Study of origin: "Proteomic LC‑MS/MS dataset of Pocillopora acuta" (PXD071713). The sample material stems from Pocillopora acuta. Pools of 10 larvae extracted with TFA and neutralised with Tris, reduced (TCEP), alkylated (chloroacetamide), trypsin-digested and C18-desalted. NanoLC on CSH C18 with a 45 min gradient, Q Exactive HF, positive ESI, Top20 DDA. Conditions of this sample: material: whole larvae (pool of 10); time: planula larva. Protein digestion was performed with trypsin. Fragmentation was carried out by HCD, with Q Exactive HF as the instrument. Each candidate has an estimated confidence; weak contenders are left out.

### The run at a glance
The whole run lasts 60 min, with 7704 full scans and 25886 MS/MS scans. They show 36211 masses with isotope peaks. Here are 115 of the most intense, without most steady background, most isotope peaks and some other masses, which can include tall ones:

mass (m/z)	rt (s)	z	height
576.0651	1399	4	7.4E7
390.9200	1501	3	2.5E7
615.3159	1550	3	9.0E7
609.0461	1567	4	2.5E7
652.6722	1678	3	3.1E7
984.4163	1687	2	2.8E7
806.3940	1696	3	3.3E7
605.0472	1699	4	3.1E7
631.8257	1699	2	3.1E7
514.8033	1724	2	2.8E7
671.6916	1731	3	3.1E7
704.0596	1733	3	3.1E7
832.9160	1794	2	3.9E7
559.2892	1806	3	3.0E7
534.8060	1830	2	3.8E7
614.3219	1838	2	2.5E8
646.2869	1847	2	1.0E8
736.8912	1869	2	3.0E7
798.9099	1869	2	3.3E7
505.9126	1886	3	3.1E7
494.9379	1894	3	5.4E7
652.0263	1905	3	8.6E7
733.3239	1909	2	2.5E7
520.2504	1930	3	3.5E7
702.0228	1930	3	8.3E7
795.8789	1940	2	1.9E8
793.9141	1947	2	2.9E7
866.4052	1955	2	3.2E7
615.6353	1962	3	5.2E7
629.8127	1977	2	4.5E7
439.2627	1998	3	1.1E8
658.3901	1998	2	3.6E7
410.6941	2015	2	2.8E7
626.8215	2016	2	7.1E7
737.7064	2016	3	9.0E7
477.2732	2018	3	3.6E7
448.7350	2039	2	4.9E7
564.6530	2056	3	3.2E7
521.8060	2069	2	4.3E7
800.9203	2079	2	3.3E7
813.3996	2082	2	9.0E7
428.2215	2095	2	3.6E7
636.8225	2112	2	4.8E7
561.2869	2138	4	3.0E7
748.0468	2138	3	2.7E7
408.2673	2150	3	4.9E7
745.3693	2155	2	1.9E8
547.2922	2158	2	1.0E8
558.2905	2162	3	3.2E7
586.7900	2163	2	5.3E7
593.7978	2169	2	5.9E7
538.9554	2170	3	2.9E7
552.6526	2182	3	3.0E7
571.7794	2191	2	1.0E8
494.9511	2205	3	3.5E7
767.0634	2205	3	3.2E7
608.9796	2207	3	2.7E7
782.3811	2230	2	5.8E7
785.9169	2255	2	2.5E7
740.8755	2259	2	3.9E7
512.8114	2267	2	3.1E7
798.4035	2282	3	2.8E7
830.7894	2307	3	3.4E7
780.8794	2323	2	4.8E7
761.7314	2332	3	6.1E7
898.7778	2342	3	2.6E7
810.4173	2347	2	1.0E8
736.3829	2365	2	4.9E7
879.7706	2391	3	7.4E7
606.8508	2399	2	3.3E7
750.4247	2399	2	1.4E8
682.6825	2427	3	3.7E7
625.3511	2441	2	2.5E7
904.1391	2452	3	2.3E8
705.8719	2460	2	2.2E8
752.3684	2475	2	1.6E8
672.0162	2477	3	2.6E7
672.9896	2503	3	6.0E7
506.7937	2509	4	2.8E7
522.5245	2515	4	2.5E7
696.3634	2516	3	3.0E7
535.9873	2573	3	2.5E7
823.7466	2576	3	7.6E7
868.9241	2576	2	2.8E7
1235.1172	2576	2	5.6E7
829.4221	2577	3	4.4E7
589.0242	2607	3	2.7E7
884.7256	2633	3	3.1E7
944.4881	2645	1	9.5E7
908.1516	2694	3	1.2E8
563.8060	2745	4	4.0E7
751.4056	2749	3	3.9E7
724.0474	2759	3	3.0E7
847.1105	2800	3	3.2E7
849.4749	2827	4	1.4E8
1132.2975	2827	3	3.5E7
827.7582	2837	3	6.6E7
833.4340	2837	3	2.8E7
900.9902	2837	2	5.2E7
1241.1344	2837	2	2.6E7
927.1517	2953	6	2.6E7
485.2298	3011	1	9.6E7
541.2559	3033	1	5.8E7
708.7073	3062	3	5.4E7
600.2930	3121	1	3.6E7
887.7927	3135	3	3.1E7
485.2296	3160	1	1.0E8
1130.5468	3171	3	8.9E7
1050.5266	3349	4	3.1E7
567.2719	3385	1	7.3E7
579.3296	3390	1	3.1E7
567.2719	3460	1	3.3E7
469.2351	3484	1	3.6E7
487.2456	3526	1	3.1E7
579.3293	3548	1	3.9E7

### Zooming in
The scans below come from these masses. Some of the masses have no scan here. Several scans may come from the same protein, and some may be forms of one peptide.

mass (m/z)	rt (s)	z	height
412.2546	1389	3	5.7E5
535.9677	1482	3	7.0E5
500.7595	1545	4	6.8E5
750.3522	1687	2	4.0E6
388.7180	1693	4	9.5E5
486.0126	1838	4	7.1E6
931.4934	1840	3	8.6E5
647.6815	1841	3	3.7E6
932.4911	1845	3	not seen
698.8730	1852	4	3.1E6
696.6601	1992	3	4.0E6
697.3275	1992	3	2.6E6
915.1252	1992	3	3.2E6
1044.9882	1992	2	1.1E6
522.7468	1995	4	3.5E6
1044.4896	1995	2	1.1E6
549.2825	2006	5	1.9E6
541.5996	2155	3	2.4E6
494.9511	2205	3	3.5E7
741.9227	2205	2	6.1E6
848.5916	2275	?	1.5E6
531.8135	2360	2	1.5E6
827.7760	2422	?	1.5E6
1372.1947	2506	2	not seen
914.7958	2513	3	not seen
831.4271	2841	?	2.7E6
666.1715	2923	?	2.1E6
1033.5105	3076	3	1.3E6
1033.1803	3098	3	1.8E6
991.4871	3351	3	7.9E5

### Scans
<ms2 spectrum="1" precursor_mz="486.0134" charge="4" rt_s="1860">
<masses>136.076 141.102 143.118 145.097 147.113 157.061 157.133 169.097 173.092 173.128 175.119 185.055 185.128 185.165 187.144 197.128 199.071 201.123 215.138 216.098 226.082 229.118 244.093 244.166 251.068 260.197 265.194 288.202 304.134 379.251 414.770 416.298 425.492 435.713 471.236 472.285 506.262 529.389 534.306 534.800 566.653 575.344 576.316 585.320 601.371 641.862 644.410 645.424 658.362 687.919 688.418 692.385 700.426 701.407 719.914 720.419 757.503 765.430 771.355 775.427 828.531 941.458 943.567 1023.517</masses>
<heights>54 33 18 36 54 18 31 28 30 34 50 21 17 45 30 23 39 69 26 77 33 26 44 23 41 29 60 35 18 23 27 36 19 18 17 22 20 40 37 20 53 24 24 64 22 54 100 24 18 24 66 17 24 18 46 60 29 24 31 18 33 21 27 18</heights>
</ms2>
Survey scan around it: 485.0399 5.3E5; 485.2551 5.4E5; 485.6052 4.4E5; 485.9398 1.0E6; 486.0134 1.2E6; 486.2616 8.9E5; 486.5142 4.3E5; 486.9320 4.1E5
Fragment ions: y1 175.119, a2 216.098, b2-H2O 226.082, b2 244.093, y4++ 265.194, y2 288.202, y6++ 379.251, y7++ 414.770, y3 416.298, y8++ 472.285, y4 529.389, y14+++ 534.306, y15+++ 566.653, y5 644.410, y6 757.503, y13++ 765.430, y7 828.531, y8 943.567
Interpretation: NEPASKEELDALDLKLR, very high, 99%

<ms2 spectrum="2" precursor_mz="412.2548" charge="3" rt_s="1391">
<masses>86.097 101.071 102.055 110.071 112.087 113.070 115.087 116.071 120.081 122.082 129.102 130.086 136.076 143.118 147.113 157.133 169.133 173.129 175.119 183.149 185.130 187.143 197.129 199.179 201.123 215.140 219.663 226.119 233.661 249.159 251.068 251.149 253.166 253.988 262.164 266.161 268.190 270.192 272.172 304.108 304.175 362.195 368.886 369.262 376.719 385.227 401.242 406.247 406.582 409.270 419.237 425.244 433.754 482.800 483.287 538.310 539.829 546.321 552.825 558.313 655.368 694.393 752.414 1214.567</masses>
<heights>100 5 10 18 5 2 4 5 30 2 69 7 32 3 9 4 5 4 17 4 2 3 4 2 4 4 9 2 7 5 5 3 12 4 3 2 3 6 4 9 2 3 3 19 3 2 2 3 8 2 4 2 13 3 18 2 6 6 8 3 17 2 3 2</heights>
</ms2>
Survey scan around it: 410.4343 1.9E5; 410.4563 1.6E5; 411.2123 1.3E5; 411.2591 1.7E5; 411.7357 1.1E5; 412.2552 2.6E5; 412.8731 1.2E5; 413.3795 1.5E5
Fragment ions: imm. L/I 86.097, imm. R-NH3 112.087, imm. F 120.081, int(VP-CO) 169.133, y1 175.119, int(VP) 197.129, b4++ 233.661, b2-NH3 253.166, b2 270.192, y2 272.172, int(RF) 304.175, b3 369.262, y6-NH3++ 376.719, y6++ 385.227, prec-NH3+++ 406.582, y3 419.237, y7-NH3++ 425.244, y7++ 433.754, y8++ 483.287, y9-NH3++ 552.825, y4-NH3 558.313, y5-NH3 655.368, y6-NH3 752.414
Interpretation: IRVPPPRFPR, very high, 99%

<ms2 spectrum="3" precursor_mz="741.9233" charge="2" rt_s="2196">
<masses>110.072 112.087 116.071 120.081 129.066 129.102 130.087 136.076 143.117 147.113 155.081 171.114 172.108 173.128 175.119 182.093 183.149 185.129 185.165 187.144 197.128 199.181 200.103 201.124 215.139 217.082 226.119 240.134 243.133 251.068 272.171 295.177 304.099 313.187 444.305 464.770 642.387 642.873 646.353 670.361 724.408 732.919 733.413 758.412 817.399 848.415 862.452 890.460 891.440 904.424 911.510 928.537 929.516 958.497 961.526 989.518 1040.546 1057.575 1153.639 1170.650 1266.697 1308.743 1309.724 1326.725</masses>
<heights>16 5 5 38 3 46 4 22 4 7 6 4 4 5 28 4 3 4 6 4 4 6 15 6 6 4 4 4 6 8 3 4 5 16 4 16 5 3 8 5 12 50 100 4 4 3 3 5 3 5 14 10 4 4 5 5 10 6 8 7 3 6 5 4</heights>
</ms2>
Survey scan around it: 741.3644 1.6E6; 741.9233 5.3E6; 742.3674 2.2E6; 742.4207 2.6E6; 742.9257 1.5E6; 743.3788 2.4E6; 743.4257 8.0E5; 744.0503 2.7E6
Fragment ions: imm. R-NH3 112.087, int(GL-CO) 143.117, int(GL) 171.114, a2 172.108, y1 175.119, b2-H2O 182.093, int(AI) 185.129, b2 200.103, int(LE-CO) 215.139, int(LE) 243.133, b3-H2O 295.177, b3 313.187, y3 444.305, y8++ 464.770, b12-NH3++ 646.353, y5-NH3 670.361, prec-H2O++ 732.919, prec-NH3++ 733.413, y8-NH3 911.510, y8 928.537, y9-NH3 1040.546, y9 1057.575, y10-NH3 1153.639, y10 1170.650
Interpretation: QAILEGLANELRR, very high, 99%

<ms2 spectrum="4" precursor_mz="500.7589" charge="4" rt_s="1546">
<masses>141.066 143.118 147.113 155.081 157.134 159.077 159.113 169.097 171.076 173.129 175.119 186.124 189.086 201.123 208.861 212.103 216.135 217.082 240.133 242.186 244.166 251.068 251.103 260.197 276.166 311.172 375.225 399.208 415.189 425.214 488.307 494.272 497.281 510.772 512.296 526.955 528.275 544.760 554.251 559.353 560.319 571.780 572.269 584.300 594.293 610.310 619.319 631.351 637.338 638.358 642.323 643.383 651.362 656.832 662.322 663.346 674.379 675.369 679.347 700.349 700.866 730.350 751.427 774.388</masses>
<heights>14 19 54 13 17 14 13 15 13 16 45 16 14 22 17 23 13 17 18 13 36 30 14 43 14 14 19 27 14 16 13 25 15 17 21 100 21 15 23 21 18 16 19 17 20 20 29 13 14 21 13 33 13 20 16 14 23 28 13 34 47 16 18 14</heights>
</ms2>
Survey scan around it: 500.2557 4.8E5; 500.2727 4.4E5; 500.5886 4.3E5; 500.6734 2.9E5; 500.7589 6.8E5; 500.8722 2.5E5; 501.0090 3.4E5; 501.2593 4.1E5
Fragment ions: y1 147.113, y2-H2O 242.186, y2 260.197, b3-H2O 311.172, y3 375.225, b4-H2O 425.214, y4 488.307, b5-H2O 554.251, y5 559.353, b5 572.269, y6 674.379
Interpretation: EAKNEPASKEELDALDLK, high, 90%

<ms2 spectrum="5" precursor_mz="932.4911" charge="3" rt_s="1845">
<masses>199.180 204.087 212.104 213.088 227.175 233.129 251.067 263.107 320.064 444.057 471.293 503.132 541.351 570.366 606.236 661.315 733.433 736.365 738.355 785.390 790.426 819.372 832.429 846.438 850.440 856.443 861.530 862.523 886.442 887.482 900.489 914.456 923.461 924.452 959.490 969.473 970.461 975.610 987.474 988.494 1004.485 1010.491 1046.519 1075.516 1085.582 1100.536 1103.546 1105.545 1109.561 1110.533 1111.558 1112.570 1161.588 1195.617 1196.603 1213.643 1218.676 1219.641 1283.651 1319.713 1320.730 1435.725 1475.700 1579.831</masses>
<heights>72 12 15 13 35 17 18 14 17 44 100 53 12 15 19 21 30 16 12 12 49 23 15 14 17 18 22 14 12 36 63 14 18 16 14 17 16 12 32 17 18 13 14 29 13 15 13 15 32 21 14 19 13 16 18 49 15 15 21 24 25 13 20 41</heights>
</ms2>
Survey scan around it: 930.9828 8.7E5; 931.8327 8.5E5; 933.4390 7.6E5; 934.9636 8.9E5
Fragment ions: a2 199.180, b2 227.175, y4 471.293, y5 570.366, int(PYTED) 606.236, y6 733.433, y13++ 790.426, y7 861.530, b9 887.482, b11 1085.582, b20-NH3++ 1103.546, b21++ 1161.588, b12-H2O 1195.617, b12-NH3 1196.603, b12 1213.643, y10 1218.676, y23++ 1283.651, y11 1319.713, y13 1579.831
Interpretation: IITTGDKGTPTQPYTEDIKYVPNLK via the M+3 peak, high, 90%

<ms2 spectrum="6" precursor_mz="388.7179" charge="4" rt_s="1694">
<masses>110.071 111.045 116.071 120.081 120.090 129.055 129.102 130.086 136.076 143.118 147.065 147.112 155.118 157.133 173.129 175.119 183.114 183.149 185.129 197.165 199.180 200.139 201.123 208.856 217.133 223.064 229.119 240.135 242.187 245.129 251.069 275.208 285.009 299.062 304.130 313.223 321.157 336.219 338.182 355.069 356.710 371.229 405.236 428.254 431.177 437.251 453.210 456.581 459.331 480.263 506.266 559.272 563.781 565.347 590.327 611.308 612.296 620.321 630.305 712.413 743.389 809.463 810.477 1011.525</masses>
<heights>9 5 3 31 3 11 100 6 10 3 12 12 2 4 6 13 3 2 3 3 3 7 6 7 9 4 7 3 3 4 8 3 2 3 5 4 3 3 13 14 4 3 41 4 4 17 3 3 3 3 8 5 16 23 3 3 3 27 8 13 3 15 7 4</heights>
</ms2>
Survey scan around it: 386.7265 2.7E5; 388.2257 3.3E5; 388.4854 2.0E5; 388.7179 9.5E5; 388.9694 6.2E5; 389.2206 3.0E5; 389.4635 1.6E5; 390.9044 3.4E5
Fragment ions: imm. F 120.081, imm. Y 136.076, a2 157.133, y1 175.119, b2 185.129, int(AK) 200.139, int(LD-CO) 201.123, int(PF-CO) 217.133, int(LD) 229.119, int(KL) 242.187, int(PF) 245.129, b3 313.223, y2-NH3 321.157, y2 338.182, y5++ 356.710, y6++ 405.236, int(LDSD) 431.177, y3 437.251, y11+++ 456.581, y12+++ 480.263, y8++ 506.266, y9++ 563.781, y4 565.347, y10++ 620.321, y5 712.413, b7 743.389, y6 809.463, y8 1011.525
Interpretation: LAKLDSDPFKVYR, very high, 99%

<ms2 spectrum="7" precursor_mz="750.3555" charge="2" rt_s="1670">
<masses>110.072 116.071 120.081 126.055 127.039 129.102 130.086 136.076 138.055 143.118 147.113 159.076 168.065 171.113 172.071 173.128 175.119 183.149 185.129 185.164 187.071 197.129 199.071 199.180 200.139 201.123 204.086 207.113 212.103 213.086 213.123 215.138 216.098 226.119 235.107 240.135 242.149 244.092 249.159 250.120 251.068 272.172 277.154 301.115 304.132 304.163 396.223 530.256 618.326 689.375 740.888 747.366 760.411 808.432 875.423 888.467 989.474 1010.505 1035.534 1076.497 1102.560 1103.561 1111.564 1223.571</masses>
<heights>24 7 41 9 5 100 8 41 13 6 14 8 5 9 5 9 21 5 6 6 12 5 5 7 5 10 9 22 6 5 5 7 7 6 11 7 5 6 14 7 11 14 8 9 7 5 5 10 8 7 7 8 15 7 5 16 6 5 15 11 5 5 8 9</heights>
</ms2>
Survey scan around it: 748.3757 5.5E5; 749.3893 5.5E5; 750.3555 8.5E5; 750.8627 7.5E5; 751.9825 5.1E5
Fragment ions: imm. F 120.081, imm. Y 136.076, y1 175.119, a2 249.159, b2 277.154, a3 396.223, y6 618.326, y7 747.366, y8 875.423, y9 989.474, y10 1076.497, y11 1223.571
Interpretation: LYFSNQEGLDASR, high, 90%

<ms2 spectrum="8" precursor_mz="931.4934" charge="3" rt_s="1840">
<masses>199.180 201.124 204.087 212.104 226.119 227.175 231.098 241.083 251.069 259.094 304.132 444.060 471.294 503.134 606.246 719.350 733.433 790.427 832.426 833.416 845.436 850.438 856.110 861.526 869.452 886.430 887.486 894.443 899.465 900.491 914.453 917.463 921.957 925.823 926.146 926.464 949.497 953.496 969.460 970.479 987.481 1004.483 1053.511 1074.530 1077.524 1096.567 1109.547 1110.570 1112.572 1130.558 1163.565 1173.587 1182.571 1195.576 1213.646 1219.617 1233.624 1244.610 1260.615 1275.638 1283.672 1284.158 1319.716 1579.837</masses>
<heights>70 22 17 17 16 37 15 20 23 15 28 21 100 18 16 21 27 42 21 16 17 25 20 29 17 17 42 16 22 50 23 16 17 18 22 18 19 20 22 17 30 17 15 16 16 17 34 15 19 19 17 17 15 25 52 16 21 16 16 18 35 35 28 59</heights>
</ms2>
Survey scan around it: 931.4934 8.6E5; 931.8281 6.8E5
Fragment ions: a2 199.180, b2 227.175, y4 471.294, int(PYTED) 606.246, y6 733.433, y13++ 790.427, y14-H2O++ 845.436, y23+++ 856.110, y7 861.526, b9 887.486, prec-NH3+++ 925.823, y16++ 953.496, y19++ 1096.567, y21-H2O++ 1173.587, b12 1213.646, y23++ 1283.672, y11 1319.716, y13 1579.837
Interpretation: IITTGDKGTPTQPYTEDIKYVPNLK, high, 90%

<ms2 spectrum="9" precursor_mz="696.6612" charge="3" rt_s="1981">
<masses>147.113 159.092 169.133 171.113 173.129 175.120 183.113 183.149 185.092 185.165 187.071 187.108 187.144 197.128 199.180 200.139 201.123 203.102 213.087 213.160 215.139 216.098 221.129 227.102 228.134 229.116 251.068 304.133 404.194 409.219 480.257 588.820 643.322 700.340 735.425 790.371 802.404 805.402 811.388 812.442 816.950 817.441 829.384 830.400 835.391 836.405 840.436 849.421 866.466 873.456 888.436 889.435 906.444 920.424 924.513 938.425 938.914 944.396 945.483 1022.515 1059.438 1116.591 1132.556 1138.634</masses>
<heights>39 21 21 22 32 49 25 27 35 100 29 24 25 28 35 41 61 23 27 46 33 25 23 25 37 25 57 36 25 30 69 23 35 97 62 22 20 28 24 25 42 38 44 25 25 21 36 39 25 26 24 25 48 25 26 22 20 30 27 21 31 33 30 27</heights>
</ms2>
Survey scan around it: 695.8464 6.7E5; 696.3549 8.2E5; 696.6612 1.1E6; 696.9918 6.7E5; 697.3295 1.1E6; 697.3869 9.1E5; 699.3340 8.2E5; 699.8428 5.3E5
Fragment ions: y1 175.120, a3 200.139, b3 228.134, y3 409.219, y4 480.257, y5 643.322, y6 700.340, y7 829.384, y9 1059.438
Interpretation: AGVYKLSFYDDEGYAAYR, very high, 99%

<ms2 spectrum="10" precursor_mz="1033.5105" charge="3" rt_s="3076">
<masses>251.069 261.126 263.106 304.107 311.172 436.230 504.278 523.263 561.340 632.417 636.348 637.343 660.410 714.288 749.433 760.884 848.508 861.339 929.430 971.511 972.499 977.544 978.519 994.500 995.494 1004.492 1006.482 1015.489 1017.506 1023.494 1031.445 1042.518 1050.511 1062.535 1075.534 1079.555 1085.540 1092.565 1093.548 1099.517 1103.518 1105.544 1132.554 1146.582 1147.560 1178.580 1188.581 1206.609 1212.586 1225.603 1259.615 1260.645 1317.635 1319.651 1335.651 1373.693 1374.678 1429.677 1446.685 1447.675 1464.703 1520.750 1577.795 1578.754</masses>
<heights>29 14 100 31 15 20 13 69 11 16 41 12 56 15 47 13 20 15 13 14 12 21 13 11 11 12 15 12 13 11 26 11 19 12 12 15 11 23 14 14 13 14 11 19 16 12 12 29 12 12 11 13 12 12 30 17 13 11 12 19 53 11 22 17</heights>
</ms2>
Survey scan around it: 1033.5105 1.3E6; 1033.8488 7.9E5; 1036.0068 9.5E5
Fragment ions: int(VPN) 311.172, y4 436.230, y5 523.263, b5 561.340, a6 632.417, y6 636.348, b6 660.410, y7 749.433, b14++ 760.884, y8 848.508, y9 977.544, b18-H2O++ 994.500, y10-NH3 1075.534, y10 1092.565, b11 1146.582, y11 1206.609, y12-H2O 1317.635, y12 1335.651, b13 1373.693, y13-H2O 1446.685, y13-NH3 1447.675, y13 1464.703, b14 1520.750, y14 1577.795
Interpretation: KITAFVPNDGCLNFIEENDEVLISGFGR via the M+1 peak, moderate, 80% / KITAFVPN[+0.9840]DGCLNFIEENDEVLISGFGR, very low, 5%
A deamidated peptide is hard to tell from a heavier isotope of the unmodified one.

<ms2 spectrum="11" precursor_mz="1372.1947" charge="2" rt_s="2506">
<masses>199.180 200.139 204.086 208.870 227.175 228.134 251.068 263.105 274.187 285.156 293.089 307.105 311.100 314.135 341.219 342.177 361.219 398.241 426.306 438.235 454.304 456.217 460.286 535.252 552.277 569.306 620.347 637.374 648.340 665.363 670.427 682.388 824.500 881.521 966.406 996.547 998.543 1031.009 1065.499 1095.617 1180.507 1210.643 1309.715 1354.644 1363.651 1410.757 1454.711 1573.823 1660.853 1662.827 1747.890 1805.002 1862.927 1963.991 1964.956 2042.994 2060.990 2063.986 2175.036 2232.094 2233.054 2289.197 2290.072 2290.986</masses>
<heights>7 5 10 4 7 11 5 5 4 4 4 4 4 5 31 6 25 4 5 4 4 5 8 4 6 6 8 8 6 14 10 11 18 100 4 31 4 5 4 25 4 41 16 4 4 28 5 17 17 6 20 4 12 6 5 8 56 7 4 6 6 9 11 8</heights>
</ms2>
Fragment ions: a2 199.180, int(IN-CO) 200.139, b2 227.175, int(IN) 228.134, y2 274.187, int(NLG) 285.156, int(PTD) 314.135, b3 341.219, int(NLGG) 342.177, y3 361.219, int(INLG) 398.241, a4 426.306, b4 454.304, y4 460.286, b7-NH3 665.363, y6 670.427, b7 682.388, y8 824.500, y9 881.521, y10 996.547, y20++ 1031.009, y11 1095.617, y12 1210.643, y13 1309.715, y14 1410.757, y15 1573.823, y16 1660.853, y17 1747.890, y18 1862.927, y20-H2O 2042.994, y21 2175.036, y22 2232.094
Interpretation: LINLGGNPTDSSYTVDVDGPGPLVSVR via the M+1 peak, low, 60% / LINLGGN[Deamidated]PTDSSYTVDVDGPGPLVSVR, very low, 25%
A deamidated peptide is hard to tell from a heavier isotope of the unmodified one.

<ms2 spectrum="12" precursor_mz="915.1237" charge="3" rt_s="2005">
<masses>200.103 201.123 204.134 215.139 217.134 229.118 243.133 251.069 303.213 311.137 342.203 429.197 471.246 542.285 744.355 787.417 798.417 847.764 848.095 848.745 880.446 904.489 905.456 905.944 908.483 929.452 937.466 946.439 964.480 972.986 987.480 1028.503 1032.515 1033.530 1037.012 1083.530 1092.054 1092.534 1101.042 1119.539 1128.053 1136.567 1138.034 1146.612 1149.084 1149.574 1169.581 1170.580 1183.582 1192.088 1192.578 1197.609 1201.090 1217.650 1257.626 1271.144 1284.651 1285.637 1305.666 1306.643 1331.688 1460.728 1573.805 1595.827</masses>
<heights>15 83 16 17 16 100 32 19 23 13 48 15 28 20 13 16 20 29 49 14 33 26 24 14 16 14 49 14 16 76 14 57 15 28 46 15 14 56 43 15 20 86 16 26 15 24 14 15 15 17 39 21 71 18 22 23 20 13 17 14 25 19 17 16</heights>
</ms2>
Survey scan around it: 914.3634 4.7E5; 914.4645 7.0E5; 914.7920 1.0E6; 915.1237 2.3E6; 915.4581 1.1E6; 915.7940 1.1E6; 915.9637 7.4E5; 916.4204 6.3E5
Fragment ions: b2 201.123, y2 204.134, y6 744.355, y14++ 798.417, y22+++ 847.764, y22+++ 13C 848.095, y8 987.480, y9-NH3 1083.530, y20++ 1149.084, y10 1197.609, y22++ 1271.144, y11 1284.651, y14 1595.827
Interpretation: VTPFSFDKSHPTISPIKDYVYDGK via the M+2 peak, high, 85%

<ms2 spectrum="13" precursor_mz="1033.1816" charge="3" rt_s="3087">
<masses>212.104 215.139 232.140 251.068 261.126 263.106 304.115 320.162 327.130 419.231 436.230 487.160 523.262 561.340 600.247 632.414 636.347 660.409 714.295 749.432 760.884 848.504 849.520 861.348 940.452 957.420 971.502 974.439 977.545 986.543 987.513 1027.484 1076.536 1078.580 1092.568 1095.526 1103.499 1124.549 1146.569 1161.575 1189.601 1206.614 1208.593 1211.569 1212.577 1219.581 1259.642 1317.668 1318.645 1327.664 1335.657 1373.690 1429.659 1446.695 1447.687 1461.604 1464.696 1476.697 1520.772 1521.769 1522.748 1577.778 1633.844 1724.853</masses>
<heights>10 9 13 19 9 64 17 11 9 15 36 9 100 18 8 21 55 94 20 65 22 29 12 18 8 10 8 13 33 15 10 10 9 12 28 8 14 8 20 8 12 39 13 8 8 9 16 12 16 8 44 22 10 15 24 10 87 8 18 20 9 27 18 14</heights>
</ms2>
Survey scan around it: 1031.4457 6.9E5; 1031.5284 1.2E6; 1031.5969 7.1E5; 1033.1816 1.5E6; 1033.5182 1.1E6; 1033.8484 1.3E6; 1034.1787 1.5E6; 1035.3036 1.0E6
Fragment ions: int(PN) 212.104, int(IT) 215.139, y2 232.140, int(TAF) 320.162, int(PND) 327.130, int(TAFV) 419.231, y4 436.230, int(PNDGC) 487.160, y5 523.262, b5 561.340, int(PNDGCL) 600.247, a6 632.414, y6 636.347, b6 660.409, y7 749.432, b14++ 760.884, y8 848.504, y9 977.545, b9 986.543, y10 1092.568, b11 1146.569, y11 1206.614, y22++ 1219.581, b12 1259.642, y12-NH3 1318.645, y12 1335.657, b13 1373.690, y13-H2O 1446.695, y13-NH3 1447.687, y13 1464.696, y27-NH3++ 1476.697, b14 1520.772, b14 13C 1521.769, y14 1577.778, b15 1633.844, y15 1724.853
Interpretation: KITAFVPNDGCLNFIEENDEVLISGFGR, high, 90%

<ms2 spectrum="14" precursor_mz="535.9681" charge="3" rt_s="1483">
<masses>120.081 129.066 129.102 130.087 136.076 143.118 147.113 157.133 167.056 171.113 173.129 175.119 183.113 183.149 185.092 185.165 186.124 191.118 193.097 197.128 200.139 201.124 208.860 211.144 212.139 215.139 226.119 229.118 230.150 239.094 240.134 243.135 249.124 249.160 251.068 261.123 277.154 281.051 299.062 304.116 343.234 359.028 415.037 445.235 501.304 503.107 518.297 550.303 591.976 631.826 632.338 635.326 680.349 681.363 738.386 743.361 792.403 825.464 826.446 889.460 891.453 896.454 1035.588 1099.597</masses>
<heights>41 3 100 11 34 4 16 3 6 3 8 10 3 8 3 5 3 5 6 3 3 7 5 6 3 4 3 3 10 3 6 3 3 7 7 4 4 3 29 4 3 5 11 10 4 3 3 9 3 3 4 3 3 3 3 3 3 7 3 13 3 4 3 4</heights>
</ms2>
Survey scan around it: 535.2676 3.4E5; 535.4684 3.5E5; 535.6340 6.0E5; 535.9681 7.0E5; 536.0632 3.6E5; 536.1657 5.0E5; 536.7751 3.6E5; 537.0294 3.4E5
Fragment ions: y1-H2O 129.102, y1-NH3 130.087, imm. Y 136.076, y1 147.113, y3++ 173.129, b2-H2O 212.139, b2 230.150, b3 343.234, y7++ 445.235, y9++ 550.303, y10++ 631.826, y6 792.403, y7-CH4SO 825.464, y7 889.460, y9 1099.597
Interpretation: TKIYPLPHM[Oxidation]YVVK via the M+1 peak, very high, 98%

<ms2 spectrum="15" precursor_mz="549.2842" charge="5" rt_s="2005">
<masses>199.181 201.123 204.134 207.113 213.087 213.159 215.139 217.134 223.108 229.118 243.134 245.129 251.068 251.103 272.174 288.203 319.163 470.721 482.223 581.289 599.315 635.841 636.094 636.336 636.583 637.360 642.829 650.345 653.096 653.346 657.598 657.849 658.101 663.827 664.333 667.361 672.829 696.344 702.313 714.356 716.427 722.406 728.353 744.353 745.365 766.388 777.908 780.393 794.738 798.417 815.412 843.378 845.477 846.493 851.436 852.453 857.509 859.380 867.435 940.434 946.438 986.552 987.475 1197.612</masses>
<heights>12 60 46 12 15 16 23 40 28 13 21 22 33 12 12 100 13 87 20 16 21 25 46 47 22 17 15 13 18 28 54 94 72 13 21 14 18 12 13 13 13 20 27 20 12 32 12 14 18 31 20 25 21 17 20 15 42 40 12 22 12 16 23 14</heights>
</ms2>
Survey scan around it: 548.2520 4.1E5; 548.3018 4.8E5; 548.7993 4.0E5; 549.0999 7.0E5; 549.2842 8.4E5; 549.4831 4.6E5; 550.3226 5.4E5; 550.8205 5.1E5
Fragment ions: b2 201.123, y2 204.134, y3 319.163, y4 482.223, y5 581.289, y10++ 599.315, y11++ 642.829, b12-H2O++ 663.827, b12-H2O++ 13C 664.333, b12++ 672.829, y6 744.353, y20+++ 766.388, y14++ 798.417, y21+++ 815.412, y7 859.380, y8 987.475, y10 1197.612
Interpretation: VTPFSFDKSHPTISPIKDYVYDGK via the M+1 peak, very high, 99%

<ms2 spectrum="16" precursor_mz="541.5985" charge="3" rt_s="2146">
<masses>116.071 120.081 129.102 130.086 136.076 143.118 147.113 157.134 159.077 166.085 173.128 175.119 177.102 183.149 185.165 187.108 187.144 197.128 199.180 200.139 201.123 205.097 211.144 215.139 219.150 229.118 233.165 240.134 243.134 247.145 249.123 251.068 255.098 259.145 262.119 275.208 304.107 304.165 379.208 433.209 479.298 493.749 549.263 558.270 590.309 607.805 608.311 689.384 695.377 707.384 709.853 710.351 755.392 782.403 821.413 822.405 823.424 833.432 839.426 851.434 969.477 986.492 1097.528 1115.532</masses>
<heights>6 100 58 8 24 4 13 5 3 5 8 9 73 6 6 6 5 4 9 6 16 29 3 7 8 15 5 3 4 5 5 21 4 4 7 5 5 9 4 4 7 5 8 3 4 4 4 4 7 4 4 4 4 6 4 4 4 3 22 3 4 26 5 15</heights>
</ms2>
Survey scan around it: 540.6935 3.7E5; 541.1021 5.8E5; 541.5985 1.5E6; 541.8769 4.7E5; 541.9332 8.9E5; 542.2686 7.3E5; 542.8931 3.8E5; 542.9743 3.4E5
Fragment ions: imm. F 120.081, y1-H2O 129.102, y1-NH3 130.086, y1 147.113, a2 177.102, int(VE-CO) 201.123, b2 205.097, int(FV-CO) 219.150, int(VE) 229.118, int(FV) 247.145, b3 262.119, y2 275.208, int(GFV) 304.165, int(GFVE) 433.209, y4 479.298, y9++ 493.749, y10-H2O++ 549.263, y10++ 558.270, y11++ 607.805, y11++ 13C 608.311, y6 695.377, y13++ 709.853, y13++ 13C 710.351, y7 782.403, y8-H2O 821.413, y8-NH3 822.405, y8 839.426, y9-NH3 969.477, y9 986.492, y10-H2O 1097.528, y10 1115.532
Interpretation: GFGFVEFGSSEGFKK, very high, 99%

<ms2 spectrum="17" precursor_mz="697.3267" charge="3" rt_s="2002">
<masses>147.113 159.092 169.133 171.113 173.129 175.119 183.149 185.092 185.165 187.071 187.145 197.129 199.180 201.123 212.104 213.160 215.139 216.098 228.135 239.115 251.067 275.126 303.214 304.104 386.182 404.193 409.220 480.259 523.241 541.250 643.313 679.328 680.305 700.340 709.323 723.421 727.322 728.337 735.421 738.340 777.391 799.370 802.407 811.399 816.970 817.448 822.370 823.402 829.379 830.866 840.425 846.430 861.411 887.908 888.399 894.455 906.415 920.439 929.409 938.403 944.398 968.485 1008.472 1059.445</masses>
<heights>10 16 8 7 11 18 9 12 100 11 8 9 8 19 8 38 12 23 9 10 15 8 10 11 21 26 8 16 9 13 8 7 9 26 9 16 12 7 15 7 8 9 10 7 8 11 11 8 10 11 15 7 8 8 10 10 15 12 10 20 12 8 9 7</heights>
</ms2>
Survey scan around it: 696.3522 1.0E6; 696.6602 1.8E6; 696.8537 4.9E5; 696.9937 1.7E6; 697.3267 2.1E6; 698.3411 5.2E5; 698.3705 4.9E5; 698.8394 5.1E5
Fragment ions: y1 175.119, b3 228.135, y3 409.220, y4 480.259, y5 643.313, y6 700.340, y7 829.379, y8 944.398, y9 1059.445
Interpretation: AGVYKLSFYDDEGYAAYR via the M+2 peak, high, 90%

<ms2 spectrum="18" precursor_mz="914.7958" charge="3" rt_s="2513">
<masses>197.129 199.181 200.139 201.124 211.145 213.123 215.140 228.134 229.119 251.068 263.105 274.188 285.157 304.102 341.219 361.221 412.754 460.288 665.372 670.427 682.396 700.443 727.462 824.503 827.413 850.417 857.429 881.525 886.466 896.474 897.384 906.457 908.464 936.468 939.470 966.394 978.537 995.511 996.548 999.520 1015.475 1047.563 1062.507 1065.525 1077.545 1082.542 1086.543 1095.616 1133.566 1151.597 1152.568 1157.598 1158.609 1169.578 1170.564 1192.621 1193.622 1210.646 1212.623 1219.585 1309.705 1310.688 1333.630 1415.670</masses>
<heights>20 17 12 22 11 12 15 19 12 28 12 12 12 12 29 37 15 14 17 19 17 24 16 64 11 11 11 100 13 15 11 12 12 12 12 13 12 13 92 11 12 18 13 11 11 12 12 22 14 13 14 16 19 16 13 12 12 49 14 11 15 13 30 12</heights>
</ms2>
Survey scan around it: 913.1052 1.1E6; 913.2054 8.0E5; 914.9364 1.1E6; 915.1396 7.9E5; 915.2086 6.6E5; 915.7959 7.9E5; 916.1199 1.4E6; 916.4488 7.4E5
Fragment ions: a2 199.181, int(IN-CO) 200.139, int(TV) 201.124, int(PL) 211.145, int(IN) 228.134, y2 274.188, int(NLG) 285.157, b3 341.219, y3 361.221, y8++ 412.754, y4 460.288, b7-NH3 665.372, y6 670.427, b7 682.396, y8 824.503, y9 881.525, y10-H2O 978.537, b10 995.511, y10 996.548, b11-NH3 1065.525, b11 1082.542, y11 1095.616, b12-NH3 1152.568, b12 1169.578, y12-H2O 1192.621, y12-NH3 1193.622, y12 1210.646, y13 1309.705, b14-H2O 1415.670
Interpretation: LINLGGNPTDSSYTVDVDGPGPLVSVR, high, 90%

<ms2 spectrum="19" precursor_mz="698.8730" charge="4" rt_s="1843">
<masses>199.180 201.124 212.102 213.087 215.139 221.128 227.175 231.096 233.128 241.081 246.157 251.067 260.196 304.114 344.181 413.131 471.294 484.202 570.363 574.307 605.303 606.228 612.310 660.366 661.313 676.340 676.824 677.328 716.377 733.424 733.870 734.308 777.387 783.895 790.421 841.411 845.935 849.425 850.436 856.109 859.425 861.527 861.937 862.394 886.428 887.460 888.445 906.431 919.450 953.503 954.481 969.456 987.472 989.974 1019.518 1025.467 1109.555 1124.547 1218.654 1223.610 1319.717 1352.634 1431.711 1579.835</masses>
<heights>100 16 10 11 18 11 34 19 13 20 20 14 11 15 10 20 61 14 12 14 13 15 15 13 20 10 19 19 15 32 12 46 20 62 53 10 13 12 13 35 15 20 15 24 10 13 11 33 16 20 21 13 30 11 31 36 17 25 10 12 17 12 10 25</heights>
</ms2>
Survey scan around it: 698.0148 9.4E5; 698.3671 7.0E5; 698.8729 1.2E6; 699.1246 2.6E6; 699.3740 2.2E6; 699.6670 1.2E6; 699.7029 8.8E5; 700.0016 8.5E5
Same neutral mass as scan 8, in a different charge state and at about the same time. The peaks in common include that scan's y4, y6, y7, y11, y13, y13++, y16++ and y23+++.
Fragment ions: a2 199.180, b2 227.175, y2 260.196, y4 471.294, y5 570.363, y11++ 660.366, y6 733.424, y13++ 790.421, y14-NH3++ 845.935, y23+++ 856.109, y7 861.527, y16++ 953.503, y10 1218.654, y11 1319.717, y13 1579.835
Interpretation: IITTGDKGTPTQPYTEDIKYVPNLK, high, 90%

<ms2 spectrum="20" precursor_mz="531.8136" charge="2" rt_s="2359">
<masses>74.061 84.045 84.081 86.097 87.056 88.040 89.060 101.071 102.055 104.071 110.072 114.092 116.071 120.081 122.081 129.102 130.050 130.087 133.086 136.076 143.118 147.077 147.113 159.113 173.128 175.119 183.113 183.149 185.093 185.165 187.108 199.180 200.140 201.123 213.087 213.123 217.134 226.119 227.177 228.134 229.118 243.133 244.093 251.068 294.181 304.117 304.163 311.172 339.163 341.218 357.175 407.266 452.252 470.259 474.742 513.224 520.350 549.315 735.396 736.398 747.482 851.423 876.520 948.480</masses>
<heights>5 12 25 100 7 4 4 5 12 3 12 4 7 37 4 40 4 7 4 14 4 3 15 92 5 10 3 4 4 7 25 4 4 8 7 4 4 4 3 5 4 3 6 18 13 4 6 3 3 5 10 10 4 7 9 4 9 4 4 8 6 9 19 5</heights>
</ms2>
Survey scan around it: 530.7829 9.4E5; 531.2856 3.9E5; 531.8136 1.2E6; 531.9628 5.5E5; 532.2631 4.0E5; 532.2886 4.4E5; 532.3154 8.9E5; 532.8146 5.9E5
Fragment ions: imm. E-H2O 84.045, imm. K-NH3 84.081, imm. L/I 86.097, imm. N 87.056, imm. E 102.055, imm. F 120.081, y1-H2O 129.102, y1-NH3 130.087, y1 147.113, a2 159.113, b2 187.108, int(IL-CO) 199.180, int(NI-CO) 200.140, int(VE-CO) 201.123, int(IL) 227.177, int(NI) 228.134, int(VE) 229.118, int(EN) 244.093, y2 294.181, int(NIL) 341.218, int(ENI) 357.175, y3 407.266, int(ENIL) 470.259, y4 520.350, y6 747.482, y7 876.520
Interpretation: SVENILLFK, very high, 99%

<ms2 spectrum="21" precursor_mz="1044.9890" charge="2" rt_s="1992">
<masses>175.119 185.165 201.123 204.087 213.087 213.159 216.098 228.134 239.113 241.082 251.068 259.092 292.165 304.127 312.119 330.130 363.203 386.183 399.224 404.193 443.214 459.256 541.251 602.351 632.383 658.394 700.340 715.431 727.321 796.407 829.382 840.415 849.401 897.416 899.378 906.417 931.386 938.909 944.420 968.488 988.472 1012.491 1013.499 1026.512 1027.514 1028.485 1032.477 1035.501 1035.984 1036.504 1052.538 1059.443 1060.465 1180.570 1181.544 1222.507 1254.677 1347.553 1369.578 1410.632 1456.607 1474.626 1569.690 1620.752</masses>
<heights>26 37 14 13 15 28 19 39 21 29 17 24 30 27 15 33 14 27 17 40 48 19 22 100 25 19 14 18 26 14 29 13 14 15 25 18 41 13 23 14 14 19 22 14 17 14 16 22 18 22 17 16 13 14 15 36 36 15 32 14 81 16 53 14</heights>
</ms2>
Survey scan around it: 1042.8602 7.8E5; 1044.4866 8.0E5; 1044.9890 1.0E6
Fragment ions: y1 175.119, b3 228.134, b6 632.383, y6 700.340, y7 829.382, y14++ 849.401, y8 944.420, prec-H2O++ 1035.501, prec-NH3++ 1035.984, y9 1059.443, y10 1222.507, y11 1369.578, y12 1456.607, y13 1569.690
Interpretation: AGVYKLSFYDDEGYAAYR via the M+1 peak, very high, 99%

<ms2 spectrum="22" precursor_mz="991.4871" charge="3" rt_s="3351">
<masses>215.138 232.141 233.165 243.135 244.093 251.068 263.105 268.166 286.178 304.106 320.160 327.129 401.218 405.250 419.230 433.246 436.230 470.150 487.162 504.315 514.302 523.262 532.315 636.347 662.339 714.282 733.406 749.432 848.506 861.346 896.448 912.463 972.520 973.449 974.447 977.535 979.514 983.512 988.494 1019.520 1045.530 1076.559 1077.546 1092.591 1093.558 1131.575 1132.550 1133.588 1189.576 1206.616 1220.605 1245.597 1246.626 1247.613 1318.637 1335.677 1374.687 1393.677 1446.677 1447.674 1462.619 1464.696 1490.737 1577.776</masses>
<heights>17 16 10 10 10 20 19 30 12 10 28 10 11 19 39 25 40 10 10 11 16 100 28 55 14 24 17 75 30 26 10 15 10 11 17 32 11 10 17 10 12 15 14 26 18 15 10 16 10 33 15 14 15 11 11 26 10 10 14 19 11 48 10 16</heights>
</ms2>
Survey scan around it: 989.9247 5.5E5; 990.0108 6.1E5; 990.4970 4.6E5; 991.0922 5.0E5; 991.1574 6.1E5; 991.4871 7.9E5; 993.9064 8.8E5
Fragment ions: b2 215.138, y2 232.141, int(IE) 243.135, int(EN) 244.093, b3-H2O 268.166, b3 286.178, int(TAF) 320.160, int(PND) 327.129, a4 405.250, int(TAFV) 419.230, b4 433.246, y4 436.230, int(PNDGC) 487.162, a5 504.315, b5-H2O 514.302, y5 523.262, b5 532.315, y6 636.347, y7 749.432, y8 848.506, y9 977.535, y11-NH3 1189.576, y11 1206.616, b12 1245.597, y12-NH3 1318.637, y12 1335.677, y13-H2O 1446.677, y13-NH3 1447.674, y13 1464.696, y14 1577.776
Interpretation: ITAFVPNDGCLNFIEENDEVLISGFGR via the M+3 peak, high, 90%

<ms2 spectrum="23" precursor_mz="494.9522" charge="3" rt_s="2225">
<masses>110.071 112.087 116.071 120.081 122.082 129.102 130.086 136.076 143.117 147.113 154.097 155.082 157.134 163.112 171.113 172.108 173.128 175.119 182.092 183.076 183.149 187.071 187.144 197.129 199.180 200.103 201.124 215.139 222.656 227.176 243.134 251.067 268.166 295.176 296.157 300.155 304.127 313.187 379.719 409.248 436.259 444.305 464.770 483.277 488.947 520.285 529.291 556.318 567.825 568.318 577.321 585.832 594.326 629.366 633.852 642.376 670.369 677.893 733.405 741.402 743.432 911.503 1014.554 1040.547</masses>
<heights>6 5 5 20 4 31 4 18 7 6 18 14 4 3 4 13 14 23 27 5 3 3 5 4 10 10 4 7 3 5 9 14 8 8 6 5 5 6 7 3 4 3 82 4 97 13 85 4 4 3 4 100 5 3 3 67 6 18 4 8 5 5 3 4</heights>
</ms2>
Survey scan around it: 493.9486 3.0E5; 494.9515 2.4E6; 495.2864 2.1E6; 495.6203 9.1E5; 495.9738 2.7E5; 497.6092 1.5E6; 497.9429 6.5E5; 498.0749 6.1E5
The same neutral mass as scan 3, in a different charge state and at about the same time. Shared peaks include that scan's b2, b3, y1, y3 and y8++.
Fragment ions: imm. R-NH3 112.087, int(GL-CO) 143.117, int(GL) 171.113, a2 172.108, y1 175.119, b2-H2O 182.092, b2-NH3 183.076, int(EG) 187.071, int(IL-CO) 199.180, b2 200.103, int(LE-CO) 215.139, y3++ 222.656, int(IL) 227.176, int(LE) 243.134, b3-H2O 295.176, b3-NH3 296.157, int(LEG) 300.155, b3 313.187, y6++ 379.719, b4-NH3 409.248, y7++ 436.259, y3 444.305, y8++ 464.770, prec-H2O+++ 488.947, y9-H2O++ 520.285, y9++ 529.291, y4-NH3 556.318, y10-NH3++ 577.321, y10++ 585.832, b6-H2O 594.326, y11++ 642.376, y5-NH3 670.369, y12++ 677.893, y6-NH3 741.402, y8-NH3 911.503, y9-NH3 1040.547
Interpretation: QAILEGLANELRR, very high, 99%

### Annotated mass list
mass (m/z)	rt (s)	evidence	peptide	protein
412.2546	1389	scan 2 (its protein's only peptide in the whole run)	IRVPPPRFPR	40S ribosomal protein S26 (A0A3M6TI06) (rests on one peptide)
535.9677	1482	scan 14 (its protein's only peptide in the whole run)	TKIYPLPHM[Oxidation]YVVK via the M+1 peak	Succinate dehydrogenase [ubiquinone] iron-sulfur subunit, mitochondrial (A0AAU9VTU0) (rests on one peptide)
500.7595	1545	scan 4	EAKNEPASKEELDALDLK	Uncharacterized protein (A0A3M6TM93)
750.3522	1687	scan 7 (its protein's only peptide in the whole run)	LYFSNQEGLDASR	Uncharacterized protein (A0A3M6TZA5) (rests on one peptide)
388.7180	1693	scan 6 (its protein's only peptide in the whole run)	LAKLDSDPFKVYR	Succinate dehydrogenase [ubiquinone] iron-sulfur subunit, mitochondrial (A0AAU9VTU0) (rests on one peptide)
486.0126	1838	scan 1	NEPASKEELDALDLKLR	Uncharacterized protein (A0A3M6TM93)
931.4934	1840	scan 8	IITTGDKGTPTQPYTEDIKYVPNLK	EGF-like domain-containing protein (A0A3M6TMA0)
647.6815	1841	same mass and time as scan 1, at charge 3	NEPASKEELDALDLKLR	Uncharacterized protein (A0A3M6TM93)
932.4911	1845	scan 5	IITTGDKGTPTQPYTEDIKYVPNLK via the M+3 peak	EGF-like domain-containing protein (A0A3M6TMA0)
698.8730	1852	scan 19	IITTGDKGTPTQPYTEDIKYVPNLK	EGF-like domain-containing protein (A0A3M6TMA0)
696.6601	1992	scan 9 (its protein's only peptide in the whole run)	AGVYKLSFYDDEGYAAYR	Translocon-associated protein subunit delta (A0A3M6UH72) (rests on one peptide)
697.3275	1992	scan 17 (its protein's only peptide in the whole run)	AGVYKLSFYDDEGYAAYR via the M+2 peak	Translocon-associated protein subunit delta (A0A3M6UH72) (rests on one peptide)
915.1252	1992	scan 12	VTPFSFDKSHPTISPIKDYVYDGK via the M+2 peak	EGF-like domain-containing protein (A0A3M6TMA0)
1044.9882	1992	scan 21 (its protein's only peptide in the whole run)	AGVYKLSFYDDEGYAAYR via the M+1 peak	Translocon-associated protein subunit delta (A0A3M6UH72) (rests on one peptide)
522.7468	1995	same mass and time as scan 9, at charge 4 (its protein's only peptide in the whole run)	AGVYKLSFYDDEGYAAYR	Translocon-associated protein subunit delta (A0A3M6UH72) (rests on one peptide)
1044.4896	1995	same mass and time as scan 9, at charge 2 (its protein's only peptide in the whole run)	AGVYKLSFYDDEGYAAYR	Translocon-associated protein subunit delta (A0A3M6UH72) (rests on one peptide)
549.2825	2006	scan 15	VTPFSFDKSHPTISPIKDYVYDGK via the M+1 peak	EGF-like domain-containing protein (A0A3M6TMA0)
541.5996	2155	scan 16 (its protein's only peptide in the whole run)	GFGFVEFGSSEGFKK	RRM domain-containing protein (A0A3M6UEE1) (rests on one peptide)
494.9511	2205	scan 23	QAILEGLANELRR	Uncharacterized protein (A0A3M6TM93)
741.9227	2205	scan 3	QAILEGLANELRR	Uncharacterized protein (A0A3M6TM93)
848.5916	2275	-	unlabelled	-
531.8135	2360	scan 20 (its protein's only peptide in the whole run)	SVENILLFK	cAMP-dependent protein kinase type II regulatory subunit (A0A3M6UIE4) (rests on one peptide)
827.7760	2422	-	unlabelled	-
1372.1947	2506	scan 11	LINLGGNPTDSSYTVDVDGPGPLVSVR via the M+1 peak (uncertain)	a variant or close relative of EGF-like domain-containing protein (A0A3M6TMA0)
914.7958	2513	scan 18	LINLGGNPTDSSYTVDVDGPGPLVSVR	a variant or close relative of EGF-like domain-containing protein (A0A3M6TMA0)
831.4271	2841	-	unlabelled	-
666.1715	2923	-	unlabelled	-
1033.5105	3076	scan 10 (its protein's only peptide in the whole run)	KITAFVPNDGCLNFIEENDEVLISGFGR via the M+1 peak (uncertain)	Small ribosomal subunit protein uS12 (A0A3M6TAC0) (rests on one peptide)
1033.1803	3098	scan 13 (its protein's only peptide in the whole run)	KITAFVPNDGCLNFIEENDEVLISGFGR	Small ribosomal subunit protein uS12 (A0A3M6TAC0) (rests on one peptide)
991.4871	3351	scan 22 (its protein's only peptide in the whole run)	ITAFVPNDGCLNFIEENDEVLISGFGR via the M+3 peak	Small ribosomal subunit protein uS12 (A0A3M6TAC0) (rests on one peptide)

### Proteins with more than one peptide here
- Scans 1, 3, 4 and 23: 3 peptides of Uncharacterized protein (pdam_00021729, A0A3M6TM93, Pocillopora damicornis). These scans cover residues 159-171 and 177-196 of its 448 residues.
- Scans 5, 8, 11, 12, 15, 18 and 19: 3 peptides of EGF-like domain-containing protein (pdam_00004886, A0A3M6TMA0, Pocillopora damicornis) or of its close relatives.
- Scans 6 and 14: 2 peptides of Succinate dehydrogenase [ubiquinone] iron-sulfur subunit, mitochondrial (PMEA_00016544, A0AAU9VTU0, Pocillopora meandrina). These scans cover residues 128-140 and 234-246 of its 285 residues.
- Scans 10, 13 and 22: 2 peptides of Small ribosomal subunit protein uS12 (pdam_00005522, A0A3M6TAC0, Pocillopora damicornis). These scans cover residues 80-107 of its 143 residues.